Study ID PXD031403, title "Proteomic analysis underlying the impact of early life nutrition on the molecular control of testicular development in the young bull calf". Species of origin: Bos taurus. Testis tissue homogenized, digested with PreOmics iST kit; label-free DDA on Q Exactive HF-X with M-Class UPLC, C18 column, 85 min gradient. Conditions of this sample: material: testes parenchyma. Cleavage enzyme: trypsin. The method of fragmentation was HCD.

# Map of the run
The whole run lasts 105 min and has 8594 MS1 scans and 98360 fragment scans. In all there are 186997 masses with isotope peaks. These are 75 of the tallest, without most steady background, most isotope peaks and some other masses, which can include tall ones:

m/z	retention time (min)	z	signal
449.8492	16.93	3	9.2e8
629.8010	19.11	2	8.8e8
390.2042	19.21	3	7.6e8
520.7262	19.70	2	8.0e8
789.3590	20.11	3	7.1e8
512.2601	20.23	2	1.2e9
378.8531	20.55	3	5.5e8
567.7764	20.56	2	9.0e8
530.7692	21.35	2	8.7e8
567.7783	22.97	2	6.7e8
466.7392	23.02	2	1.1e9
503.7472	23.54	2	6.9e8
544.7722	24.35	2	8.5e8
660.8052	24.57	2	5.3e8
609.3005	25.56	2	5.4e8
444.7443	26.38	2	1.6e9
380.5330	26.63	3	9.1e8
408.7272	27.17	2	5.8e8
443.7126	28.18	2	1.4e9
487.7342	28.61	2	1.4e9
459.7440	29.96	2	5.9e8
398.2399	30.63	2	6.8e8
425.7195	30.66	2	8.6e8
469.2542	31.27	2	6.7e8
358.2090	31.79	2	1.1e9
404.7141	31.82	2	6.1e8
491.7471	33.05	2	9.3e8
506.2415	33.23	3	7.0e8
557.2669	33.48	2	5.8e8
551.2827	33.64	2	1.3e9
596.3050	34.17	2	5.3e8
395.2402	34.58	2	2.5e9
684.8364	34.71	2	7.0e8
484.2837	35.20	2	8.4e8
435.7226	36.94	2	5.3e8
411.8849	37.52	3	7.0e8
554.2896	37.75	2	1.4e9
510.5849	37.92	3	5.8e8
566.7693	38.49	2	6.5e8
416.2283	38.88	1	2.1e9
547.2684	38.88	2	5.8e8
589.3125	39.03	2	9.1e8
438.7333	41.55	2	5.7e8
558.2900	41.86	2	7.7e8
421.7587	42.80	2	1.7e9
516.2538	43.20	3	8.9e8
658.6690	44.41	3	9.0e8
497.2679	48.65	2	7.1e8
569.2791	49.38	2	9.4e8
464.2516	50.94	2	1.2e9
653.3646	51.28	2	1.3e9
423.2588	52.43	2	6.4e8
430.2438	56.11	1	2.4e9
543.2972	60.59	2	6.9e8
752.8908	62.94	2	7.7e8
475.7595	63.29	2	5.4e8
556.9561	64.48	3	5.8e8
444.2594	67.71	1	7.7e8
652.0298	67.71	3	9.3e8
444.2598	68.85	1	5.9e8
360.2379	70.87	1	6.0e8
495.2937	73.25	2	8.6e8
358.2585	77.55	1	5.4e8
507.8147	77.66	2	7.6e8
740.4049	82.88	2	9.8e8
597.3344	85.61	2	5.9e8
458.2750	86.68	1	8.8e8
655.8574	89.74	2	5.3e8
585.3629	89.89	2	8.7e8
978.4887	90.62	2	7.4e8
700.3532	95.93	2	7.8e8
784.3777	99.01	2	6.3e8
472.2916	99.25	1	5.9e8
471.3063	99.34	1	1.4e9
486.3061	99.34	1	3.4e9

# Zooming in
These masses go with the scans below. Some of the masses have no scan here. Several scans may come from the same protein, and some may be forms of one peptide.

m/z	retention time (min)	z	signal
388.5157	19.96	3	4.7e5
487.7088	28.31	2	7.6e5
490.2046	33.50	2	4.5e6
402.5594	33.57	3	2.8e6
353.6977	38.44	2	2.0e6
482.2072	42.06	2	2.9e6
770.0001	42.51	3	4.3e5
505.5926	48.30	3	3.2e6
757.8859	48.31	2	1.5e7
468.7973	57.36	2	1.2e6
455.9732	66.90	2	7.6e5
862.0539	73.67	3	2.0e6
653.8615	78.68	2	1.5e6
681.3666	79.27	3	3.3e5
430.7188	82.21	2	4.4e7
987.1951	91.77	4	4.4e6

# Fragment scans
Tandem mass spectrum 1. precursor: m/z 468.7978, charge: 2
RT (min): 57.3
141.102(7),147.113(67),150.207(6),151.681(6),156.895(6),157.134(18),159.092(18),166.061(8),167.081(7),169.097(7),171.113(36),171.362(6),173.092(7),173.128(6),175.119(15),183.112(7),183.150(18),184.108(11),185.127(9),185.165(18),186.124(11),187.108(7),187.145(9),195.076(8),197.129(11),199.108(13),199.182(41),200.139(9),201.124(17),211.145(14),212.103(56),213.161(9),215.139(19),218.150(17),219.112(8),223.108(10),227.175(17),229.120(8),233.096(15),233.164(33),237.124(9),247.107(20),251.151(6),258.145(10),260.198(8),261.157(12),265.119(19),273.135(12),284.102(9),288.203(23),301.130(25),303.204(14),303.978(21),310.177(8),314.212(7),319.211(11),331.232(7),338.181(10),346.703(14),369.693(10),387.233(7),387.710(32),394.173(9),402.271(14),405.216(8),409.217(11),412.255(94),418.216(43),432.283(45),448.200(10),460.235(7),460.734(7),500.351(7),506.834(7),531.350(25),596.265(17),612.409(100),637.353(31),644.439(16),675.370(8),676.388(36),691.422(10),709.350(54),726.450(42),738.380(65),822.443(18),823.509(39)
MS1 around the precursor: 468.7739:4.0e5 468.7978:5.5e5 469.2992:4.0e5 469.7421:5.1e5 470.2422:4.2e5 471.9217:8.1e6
Proposed sequence: IPNPIVGVK
Certainty: high, 99%
Source protein: Poly(A) polymerase alpha (PAPOLA, P25500)
Fragment matches:
147.113	y1
183.150	a2
211.145	b2
303.204	y3
402.271	y4
405.216	b4-NH3
412.255	y8++
612.409	y6
691.422	b7
726.450	y7
823.509	y8

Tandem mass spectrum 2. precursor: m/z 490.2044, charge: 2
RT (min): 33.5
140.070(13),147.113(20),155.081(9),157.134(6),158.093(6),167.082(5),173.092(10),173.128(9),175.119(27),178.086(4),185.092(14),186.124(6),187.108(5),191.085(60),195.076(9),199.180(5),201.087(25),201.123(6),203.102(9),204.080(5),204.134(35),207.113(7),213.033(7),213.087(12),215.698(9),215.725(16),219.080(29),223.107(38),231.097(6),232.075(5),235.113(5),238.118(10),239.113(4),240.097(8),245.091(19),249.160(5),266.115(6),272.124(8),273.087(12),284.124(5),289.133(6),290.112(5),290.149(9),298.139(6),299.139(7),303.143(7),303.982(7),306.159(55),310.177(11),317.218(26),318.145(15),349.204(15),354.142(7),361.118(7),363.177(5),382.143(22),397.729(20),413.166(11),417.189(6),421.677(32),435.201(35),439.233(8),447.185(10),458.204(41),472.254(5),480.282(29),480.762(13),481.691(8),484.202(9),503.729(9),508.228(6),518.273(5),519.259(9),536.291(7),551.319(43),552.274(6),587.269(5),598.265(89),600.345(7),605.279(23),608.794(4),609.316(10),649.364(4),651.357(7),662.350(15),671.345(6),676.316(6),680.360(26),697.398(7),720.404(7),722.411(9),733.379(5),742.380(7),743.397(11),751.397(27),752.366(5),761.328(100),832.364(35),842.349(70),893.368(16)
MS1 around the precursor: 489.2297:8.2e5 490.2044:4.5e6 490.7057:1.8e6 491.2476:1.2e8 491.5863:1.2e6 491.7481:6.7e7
Proposed sequence: M[Oxidation]AYYEMR
Certainty: high, 99%
Source protein: N-acylneuraminate cytidylyltransferase (CMAS, Q3SZM5)
Fragment matches:
155.081	b2-CH4SO
158.093	y1-NH3
175.119	y1
191.085	a2
219.080	b2
289.133	y2-NH3
306.159	y2
318.145	b3-CH4SO
382.143	b3
417.189	y3-H2O
435.201	y3
458.204	precursor-CH4SO++
481.691	precursor-NH3++
598.265	y4
761.328	y5
832.364	y6

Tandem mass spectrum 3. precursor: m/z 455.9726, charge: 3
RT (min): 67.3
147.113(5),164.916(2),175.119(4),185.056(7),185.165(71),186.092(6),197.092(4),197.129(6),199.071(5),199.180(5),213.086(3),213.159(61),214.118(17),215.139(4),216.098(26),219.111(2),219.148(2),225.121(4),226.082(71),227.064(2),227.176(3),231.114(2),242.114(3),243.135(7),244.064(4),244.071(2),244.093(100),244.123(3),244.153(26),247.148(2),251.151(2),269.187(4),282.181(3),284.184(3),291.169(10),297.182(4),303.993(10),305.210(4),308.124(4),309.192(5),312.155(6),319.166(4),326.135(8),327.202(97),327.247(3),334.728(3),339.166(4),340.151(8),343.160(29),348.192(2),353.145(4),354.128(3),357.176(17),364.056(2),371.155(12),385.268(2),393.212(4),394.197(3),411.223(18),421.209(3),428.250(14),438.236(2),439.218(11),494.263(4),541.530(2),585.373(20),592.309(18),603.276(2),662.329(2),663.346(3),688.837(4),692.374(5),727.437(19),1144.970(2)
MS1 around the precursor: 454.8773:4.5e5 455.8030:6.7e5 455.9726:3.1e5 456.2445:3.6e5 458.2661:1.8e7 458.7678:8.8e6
Proposed sequence: unassigned

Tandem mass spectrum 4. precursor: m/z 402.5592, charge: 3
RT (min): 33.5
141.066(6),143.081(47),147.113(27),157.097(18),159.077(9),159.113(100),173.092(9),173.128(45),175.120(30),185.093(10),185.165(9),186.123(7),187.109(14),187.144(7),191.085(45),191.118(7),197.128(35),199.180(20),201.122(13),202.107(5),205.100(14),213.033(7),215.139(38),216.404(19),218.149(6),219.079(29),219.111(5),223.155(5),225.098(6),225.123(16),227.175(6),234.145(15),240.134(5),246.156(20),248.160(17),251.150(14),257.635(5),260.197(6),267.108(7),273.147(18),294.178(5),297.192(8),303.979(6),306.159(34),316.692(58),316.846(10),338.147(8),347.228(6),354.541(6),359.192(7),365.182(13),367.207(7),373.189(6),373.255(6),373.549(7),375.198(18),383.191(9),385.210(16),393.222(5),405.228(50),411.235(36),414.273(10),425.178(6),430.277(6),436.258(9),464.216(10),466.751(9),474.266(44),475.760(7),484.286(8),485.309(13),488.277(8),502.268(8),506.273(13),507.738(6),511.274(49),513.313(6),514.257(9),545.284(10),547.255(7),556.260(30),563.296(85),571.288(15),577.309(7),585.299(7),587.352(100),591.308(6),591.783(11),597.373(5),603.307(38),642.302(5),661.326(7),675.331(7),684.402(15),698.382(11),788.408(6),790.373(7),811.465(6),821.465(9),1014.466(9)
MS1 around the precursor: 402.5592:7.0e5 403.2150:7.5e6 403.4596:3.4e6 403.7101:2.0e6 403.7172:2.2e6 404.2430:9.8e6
Proposed sequence: SGLHLLAHETK
Certainty: fairly high, 90%
Source protein: Centrosomal protein 43 (CEP43, Q2YDD1)
Fragment matches:
147.113	y1
240.134	b3-H2O
248.160	y2
257.635	y4++
316.846	y8+++
354.541	y9+++
359.192	y3-H2O
373.549	y10+++
514.257	y4
585.299	y5
698.382	y6
811.465	y7

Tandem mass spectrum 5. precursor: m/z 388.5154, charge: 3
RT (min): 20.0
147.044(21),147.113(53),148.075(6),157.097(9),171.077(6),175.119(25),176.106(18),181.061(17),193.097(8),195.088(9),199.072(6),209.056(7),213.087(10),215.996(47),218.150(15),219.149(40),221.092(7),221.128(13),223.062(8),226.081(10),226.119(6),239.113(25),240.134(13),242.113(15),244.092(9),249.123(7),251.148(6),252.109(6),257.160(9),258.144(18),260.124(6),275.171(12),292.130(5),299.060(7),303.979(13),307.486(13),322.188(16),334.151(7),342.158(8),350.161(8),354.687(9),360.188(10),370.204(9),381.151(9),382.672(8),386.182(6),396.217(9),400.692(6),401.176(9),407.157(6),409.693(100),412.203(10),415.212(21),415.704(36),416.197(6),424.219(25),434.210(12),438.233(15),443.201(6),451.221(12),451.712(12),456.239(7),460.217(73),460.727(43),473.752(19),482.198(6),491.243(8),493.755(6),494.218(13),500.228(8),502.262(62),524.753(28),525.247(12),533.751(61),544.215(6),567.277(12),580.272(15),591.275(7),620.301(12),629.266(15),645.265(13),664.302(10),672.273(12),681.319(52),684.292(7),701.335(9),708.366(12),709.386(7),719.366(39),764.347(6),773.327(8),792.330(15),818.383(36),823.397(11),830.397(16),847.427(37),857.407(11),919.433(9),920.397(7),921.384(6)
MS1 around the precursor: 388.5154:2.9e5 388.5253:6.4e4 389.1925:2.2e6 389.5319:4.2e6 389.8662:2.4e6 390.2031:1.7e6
Proposed sequence: ENPDKEEFR
Certainty: fairly high, 90%
Source protein: Poly(A) polymerase alpha (PAPOLA, P25500)
Fragment matches:
175.119	y1
226.081	b2-H2O
226.119	y3++
244.092	b2
307.486	y7+++
322.188	y2
354.687	y5++
412.203	y6++
460.727	y7++
580.272	y4
708.366	y5
823.397	y6

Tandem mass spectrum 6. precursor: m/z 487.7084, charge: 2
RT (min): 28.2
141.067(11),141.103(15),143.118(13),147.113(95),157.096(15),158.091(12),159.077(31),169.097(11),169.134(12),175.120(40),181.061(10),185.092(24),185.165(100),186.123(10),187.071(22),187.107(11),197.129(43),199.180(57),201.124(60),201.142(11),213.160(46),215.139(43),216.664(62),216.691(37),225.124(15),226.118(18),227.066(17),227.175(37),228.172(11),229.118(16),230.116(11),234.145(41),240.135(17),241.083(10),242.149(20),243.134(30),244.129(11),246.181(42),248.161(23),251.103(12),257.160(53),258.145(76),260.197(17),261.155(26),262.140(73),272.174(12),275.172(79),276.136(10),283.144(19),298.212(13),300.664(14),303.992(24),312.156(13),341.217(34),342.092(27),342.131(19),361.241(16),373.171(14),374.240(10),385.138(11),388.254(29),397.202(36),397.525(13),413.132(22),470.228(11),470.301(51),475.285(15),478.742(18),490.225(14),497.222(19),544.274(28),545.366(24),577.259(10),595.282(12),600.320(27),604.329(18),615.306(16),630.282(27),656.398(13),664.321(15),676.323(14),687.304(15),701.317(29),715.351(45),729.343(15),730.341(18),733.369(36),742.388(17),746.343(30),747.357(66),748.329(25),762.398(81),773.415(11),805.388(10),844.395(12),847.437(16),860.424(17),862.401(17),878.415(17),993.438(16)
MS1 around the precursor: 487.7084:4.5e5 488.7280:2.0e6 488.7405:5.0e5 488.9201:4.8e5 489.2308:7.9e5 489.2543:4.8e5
Proposed sequence: EDDAFYSK
Certainty: fairly high, 90%
Source protein: Nuclear pore complex protein Nup50 (NUP50, A0AAA9TU20)
Fragment matches:
147.113	y1
227.066	b2-H2O
234.145	y2
342.092	b3-H2O
397.202	y3
413.132	b4-H2O
544.274	y4
615.306	y5
730.341	y6
Likely co-fragmented peptide: ELEETLNK [z=2] - b2 243.134, y2 261.155, y3 374.240, y4 475.285, y5 604.329, b6 715.351, y6 733.369

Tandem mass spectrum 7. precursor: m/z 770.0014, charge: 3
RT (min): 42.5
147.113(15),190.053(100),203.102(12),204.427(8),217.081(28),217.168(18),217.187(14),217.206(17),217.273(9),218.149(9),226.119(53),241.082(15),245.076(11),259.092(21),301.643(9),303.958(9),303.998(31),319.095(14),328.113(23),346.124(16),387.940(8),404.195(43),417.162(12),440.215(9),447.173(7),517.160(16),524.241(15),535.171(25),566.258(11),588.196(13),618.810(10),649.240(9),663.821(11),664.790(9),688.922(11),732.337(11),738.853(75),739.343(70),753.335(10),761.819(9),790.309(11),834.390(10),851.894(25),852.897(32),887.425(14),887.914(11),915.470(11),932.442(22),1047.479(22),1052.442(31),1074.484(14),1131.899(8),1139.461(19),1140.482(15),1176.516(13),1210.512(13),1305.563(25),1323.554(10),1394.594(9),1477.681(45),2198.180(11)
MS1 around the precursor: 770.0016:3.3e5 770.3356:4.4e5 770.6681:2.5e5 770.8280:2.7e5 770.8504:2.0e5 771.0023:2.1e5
Proposed sequence: [Acetyl]-M[Oxidation]ETDAPQPGLASPDSPHDPC[Carbamidomethyl]K
Certainty: high, 99%
Source protein: RNA-binding protein Musashi homolog 1 (MSI1, A2PYH9)
Fragment matches:
147.113	y1
190.053	b1
217.081	int. TD
226.119	int. PQ
319.095	b2
328.113	int. ETD-H2O
346.124	int. ETD
404.195	y3
417.162	int. ETDA
517.160	b4-H2O
535.171	b4
588.196	b5-H2O
739.343	y14++
753.335	y6
851.894	y16++
887.425	y17++
1052.442	y9
1139.461	y10
1210.512	y11
1477.681	y14
Likely co-fragmented peptide: LRMDSESLDEEES [z=2] - b6 732.337, b8 932.442, b9 1047.479, b10 1176.516, b11 1305.563

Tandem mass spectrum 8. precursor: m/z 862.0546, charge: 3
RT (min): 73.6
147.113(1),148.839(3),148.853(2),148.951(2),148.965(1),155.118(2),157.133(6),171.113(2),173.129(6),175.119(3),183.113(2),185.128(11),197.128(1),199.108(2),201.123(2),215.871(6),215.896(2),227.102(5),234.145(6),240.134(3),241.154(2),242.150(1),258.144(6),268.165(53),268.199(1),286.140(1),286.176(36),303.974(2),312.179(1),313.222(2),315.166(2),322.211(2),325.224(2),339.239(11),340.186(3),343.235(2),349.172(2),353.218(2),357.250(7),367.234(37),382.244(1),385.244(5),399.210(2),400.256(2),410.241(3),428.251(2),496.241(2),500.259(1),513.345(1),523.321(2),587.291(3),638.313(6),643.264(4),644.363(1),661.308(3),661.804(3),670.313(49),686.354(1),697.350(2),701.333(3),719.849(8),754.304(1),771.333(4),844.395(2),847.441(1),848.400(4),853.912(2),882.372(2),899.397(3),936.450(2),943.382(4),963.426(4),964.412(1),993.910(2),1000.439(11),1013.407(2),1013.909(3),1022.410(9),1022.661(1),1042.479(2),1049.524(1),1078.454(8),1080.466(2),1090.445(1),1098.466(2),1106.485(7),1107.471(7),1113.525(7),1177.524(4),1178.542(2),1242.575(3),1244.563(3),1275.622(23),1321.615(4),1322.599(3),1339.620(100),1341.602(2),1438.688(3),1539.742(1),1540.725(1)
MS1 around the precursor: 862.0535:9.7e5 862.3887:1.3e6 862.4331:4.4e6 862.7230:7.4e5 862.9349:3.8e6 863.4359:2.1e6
Proposed sequence: IGSLGLGTGEEDDYVDDFNSTSHR
Certainty: high, 99%
Source protein: Centrosomal protein 43 (CEP43, Q2YDD1)
Fragment matches:
171.113	b2
175.119	y1
240.134	b3-H2O
258.144	b3
312.179	y2
353.218	b4-H2O
399.210	y3
400.256	a5
410.241	b5-H2O
428.251	b5
500.259	y4
523.321	b6-H2O
587.291	y5
701.333	y6
848.400	y7
943.382	y16++
963.426	y8
993.910	y17++
1013.407	y18-H2O++
1013.909	y18-NH3++
1022.410	y18++
1078.454	y9
1098.466	y20-H2O++
1107.471	y20++
1177.524	y10
1244.563	b13
Likely co-fragmented peptide: ALTVPELTQQM[Oxidation]FDSK [z=2] - y1 147.113, b2 185.128, y2 234.145, b3 286.176, y3 349.172, b4 385.244, y4 496.241, y6 771.333, y7 899.397, y8 1000.439, y9 1113.525, y10 1242.575, y11 1339.620, y12 1438.688, y13 1539.742

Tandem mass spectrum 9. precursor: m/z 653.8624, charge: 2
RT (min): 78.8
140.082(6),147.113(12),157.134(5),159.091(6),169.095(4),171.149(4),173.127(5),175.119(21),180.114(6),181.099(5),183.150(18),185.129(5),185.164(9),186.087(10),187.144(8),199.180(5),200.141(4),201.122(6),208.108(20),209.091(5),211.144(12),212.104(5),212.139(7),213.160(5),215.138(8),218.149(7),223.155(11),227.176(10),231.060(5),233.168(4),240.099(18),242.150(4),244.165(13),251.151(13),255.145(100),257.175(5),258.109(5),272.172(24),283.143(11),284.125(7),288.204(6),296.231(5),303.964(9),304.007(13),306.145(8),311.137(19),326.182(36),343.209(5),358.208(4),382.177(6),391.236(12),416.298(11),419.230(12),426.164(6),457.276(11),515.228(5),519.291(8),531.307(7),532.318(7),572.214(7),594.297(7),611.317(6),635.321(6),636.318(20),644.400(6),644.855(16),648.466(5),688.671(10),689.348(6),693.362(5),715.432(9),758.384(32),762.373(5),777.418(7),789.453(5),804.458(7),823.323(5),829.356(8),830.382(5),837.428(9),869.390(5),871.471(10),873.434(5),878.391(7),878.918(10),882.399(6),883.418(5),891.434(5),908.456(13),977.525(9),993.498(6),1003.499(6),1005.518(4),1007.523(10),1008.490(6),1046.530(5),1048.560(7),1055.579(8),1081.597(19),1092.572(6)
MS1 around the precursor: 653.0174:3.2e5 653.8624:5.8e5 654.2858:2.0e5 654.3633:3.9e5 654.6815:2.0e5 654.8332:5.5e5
Proposed sequence: QPPLIWDVNPK
Certainty: high, 99%
Source protein: CMP-N-acetylneuraminate-beta-galactosamide-alpha-2,3-sialyltransferase 4 (ST3GAL4, A0AAA9TT54)
Fragment matches:
147.113	y1
159.091	immonium W
208.108	b2-H2O
209.091	b2-NH3
244.165	y2
306.145	b3-NH3
358.208	y3
419.230	b4-NH3
457.276	y4
532.318	b5-NH3
644.855	precursor-H2O++
758.384	y6
871.471	y7
1046.530	b9-NH3
1081.597	y9
Likely co-fragmented peptide: EQADFALEALAK [z=2] - y2 218.149, b2 258.109, y6 644.400, y7 715.432, y9 977.525, y10 1048.560

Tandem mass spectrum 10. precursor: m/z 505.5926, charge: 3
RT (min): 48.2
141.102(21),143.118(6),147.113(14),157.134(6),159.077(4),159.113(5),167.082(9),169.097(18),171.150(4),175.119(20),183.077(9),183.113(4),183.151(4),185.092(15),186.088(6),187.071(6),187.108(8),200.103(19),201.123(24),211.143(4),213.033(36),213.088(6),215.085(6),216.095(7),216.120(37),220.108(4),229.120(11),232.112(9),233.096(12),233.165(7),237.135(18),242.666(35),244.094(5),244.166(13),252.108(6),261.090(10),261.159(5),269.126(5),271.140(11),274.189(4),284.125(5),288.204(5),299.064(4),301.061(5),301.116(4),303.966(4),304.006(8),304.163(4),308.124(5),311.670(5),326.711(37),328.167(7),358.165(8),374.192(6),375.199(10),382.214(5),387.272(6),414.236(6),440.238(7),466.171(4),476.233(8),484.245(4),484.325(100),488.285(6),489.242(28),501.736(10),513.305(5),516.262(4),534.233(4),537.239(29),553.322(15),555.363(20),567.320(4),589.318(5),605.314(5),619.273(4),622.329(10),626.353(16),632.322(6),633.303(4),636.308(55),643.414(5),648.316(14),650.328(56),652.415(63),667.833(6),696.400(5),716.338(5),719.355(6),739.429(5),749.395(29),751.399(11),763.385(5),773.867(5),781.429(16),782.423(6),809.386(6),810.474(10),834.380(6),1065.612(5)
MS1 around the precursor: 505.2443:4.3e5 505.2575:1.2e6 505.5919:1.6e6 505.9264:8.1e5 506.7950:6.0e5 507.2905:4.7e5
Proposed sequence: VGLSGVPADAC[Carbamidomethyl]AAAQK
Certainty: fairly high, 90%
Source protein: N-acylneuraminate cytidylyltransferase (CMAS, Q3SZM5)
Fragment matches:
147.113	y1
414.236	b5
488.285	y5
501.736	y10++
513.305	b6
648.316	y6
719.355	y7
834.380	y8
Likely co-fragmented peptide: EMIFNAER [z=2] - y1 175.119, b2 261.090, y2 304.163, y3 375.199, y4 489.242, y5 636.308, y6 749.395

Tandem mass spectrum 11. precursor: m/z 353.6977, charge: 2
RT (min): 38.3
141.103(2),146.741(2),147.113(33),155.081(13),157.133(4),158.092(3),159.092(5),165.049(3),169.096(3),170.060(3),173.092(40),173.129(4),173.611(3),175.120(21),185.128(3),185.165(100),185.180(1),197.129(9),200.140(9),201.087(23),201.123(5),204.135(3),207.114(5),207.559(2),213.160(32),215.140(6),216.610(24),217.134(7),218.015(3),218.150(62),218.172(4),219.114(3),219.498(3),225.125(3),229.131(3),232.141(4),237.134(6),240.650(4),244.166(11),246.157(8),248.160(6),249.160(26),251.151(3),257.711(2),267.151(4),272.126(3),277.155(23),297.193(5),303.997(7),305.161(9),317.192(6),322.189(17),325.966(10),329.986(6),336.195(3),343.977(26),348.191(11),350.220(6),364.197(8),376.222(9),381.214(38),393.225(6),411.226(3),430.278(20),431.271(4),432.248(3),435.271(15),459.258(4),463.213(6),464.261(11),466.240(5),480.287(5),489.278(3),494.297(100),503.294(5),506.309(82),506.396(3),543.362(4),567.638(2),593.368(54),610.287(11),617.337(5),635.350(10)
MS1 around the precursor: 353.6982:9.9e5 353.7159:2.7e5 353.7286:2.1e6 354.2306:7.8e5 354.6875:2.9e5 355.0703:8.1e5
Proposed sequence: no reliable match

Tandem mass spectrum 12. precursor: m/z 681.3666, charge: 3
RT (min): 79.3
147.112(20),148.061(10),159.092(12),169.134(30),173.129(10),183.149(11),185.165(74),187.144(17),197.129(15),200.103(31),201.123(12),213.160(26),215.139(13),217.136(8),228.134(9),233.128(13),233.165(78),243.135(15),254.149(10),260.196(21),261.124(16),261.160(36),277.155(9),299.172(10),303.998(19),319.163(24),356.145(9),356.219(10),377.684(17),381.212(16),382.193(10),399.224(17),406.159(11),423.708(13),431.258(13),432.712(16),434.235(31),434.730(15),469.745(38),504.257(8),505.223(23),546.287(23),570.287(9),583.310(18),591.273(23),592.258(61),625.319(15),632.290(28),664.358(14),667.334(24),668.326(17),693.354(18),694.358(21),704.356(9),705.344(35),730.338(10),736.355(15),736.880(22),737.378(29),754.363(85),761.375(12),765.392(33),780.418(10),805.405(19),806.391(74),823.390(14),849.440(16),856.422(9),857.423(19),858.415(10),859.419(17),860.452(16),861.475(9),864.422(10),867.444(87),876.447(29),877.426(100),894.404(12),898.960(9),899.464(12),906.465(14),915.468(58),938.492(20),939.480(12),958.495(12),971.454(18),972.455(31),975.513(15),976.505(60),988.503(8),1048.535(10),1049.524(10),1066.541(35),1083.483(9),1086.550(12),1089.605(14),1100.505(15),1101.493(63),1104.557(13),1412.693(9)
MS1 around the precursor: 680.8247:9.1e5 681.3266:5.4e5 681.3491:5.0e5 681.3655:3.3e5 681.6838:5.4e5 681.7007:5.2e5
Proposed sequence: VLPLAHSQETVSLYEDLK
Certainty: fairly high, 90%
Source protein: Multiple inositol polyphosphate phosphatase 1 (MINPP1, F1N1D8)
Fragment matches:
147.112	y1
185.165	a2
213.160	b2
260.196	y2
382.193	y6-NH3++
434.235	y7++
504.257	y4
667.334	y5
780.418	y6
849.440	y7-H2O
858.415	y15-NH3++
867.444	y7
906.465	y16-H2O++
915.468	y16++
939.480	b17-H2O++
958.495	b9-NH3
975.513	b9
Likely co-fragmented peptide: FLEDYFDGNLK [z=2] - b2 261.160, y4 431.258, y5 546.287, y6 693.354, y7 856.422

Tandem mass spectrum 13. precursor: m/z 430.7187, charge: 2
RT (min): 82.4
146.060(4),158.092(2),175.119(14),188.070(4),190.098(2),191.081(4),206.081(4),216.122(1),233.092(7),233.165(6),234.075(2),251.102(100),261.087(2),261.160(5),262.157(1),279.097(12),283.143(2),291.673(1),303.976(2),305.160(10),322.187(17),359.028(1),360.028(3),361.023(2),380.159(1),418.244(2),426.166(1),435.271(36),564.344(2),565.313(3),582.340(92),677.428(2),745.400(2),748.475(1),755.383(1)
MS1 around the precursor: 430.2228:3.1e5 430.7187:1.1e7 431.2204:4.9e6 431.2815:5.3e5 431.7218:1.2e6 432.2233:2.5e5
Proposed sequence: not identified

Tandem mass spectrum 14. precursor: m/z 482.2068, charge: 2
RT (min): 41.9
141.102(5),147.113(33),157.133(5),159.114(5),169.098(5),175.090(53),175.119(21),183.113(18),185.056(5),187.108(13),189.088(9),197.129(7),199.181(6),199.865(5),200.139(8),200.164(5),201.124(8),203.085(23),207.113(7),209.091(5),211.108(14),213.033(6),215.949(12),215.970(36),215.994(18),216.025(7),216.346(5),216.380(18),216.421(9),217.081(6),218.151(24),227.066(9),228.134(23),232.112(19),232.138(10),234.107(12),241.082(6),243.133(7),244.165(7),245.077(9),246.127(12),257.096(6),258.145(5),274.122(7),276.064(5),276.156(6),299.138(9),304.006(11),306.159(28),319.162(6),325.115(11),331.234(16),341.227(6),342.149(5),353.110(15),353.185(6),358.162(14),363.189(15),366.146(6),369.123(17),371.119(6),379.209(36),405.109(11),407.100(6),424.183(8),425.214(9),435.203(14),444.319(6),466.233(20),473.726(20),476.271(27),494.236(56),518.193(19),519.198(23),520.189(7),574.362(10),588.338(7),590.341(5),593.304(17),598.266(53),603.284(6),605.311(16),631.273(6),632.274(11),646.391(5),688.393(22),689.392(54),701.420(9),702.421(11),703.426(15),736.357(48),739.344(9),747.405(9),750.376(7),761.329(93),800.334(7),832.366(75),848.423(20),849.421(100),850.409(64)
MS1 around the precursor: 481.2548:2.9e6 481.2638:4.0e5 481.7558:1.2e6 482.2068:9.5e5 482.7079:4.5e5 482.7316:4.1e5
Against scan 2, this peptide measures about 16.00 Da lighter. Shared peaks include that scan's y1, y2, y3, y4, y5 and y6. Moved by the same mass: that scan's b2 to 203.085, b3 to 366.146.
Proposed sequence: MAYYEMR
Certainty: high, 99%
Source protein: N-acylneuraminate cytidylyltransferase (CMAS, Q3SZM5)
Fragment matches:
175.090	a2
175.119	y1
203.085	b2
306.159	y2
366.146	b3
435.203	y3
598.266	y4
761.329	y5
832.366	y6
Likely co-fragmented peptide: LNMELSEK [z=2] - y1 147.113, b2 228.134, y2 276.156, y3 363.189, y4 476.271, y5 605.311, y6 736.357

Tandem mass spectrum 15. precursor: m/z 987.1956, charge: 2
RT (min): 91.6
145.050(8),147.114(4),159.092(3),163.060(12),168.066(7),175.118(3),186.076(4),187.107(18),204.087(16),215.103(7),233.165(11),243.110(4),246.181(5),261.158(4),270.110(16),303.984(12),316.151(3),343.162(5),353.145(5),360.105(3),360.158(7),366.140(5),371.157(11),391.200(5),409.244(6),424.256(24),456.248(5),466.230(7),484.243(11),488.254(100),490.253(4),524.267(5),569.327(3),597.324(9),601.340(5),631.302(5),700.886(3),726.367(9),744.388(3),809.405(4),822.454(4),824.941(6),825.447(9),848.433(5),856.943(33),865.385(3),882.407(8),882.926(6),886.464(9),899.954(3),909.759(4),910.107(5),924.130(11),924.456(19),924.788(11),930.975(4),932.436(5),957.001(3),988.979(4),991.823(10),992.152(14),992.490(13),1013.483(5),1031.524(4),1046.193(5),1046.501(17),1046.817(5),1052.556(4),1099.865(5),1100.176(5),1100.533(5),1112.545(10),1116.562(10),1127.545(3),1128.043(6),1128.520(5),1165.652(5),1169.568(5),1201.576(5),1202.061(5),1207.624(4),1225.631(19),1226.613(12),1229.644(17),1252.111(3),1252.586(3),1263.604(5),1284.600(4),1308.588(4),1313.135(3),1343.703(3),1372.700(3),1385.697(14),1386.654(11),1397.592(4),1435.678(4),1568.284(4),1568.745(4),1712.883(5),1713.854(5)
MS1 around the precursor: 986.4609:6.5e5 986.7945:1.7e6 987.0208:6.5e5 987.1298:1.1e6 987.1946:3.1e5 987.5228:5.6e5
Proposed sequence: no reliable match
A peptide near this m/z would explain some peaks: IFPGDTILETGEVIPPM[Oxidation]K [z=2] - y1 147.114, b2 261.158, y3 391.200, y4 488.254, y5 601.340, b7 744.388, y8 886.464, y10 1116.562, y11 1229.644, b13 1372.700, y16 1712.883

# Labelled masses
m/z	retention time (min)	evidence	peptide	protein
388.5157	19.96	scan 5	ENPDKEEFR	PAPOLA
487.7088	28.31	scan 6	EDDAFYSK	NUP50
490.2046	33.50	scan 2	M[Oxidation]AYYEMR	CMAS
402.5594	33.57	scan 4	SGLHLLAHETK	CEP43
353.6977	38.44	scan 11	unknown	-
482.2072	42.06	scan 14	MAYYEMR	CMAS
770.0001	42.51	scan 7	[Acetyl]-M[Oxidation]ETDAPQPGLASPDSPHDPC[Carbamidomethyl]K	MSI1
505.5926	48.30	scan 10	VGLSGVPADAC[Carbamidomethyl]AAAQK	CMAS
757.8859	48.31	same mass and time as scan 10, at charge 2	VGLSGVPADAC[Carbamidomethyl]AAAQK	CMAS
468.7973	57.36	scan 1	IPNPIVGVK	PAPOLA
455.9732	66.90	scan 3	unknown	-
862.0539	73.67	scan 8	IGSLGLGTGEEDDYVDDFNSTSHR	CEP43
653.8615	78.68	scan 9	QPPLIWDVNPK	ST3GAL4
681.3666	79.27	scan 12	VLPLAHSQETVSLYEDLK	MINPP1
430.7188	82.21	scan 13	unknown	-
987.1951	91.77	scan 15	unknown	-

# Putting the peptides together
- Scans 1 and 5: 2 peptides of Poly(A) polymerase alpha (PAPOLA, P25500). These scans cover residues 426-434 and 636-644 of its 739 residues.
- Scans 2, 10 and 14: 2 peptides of N-acylneuraminate cytidylyltransferase (CMAS, Q3SZM5). These scans cover residues 235-241 and 384-399 of its 434 residues.
- Scans 4 and 8: 2 peptides of Centrosomal protein 43 (CEP43, Q2YDD1). These scans cover residues 215-225 and 324-347 of its 399 residues.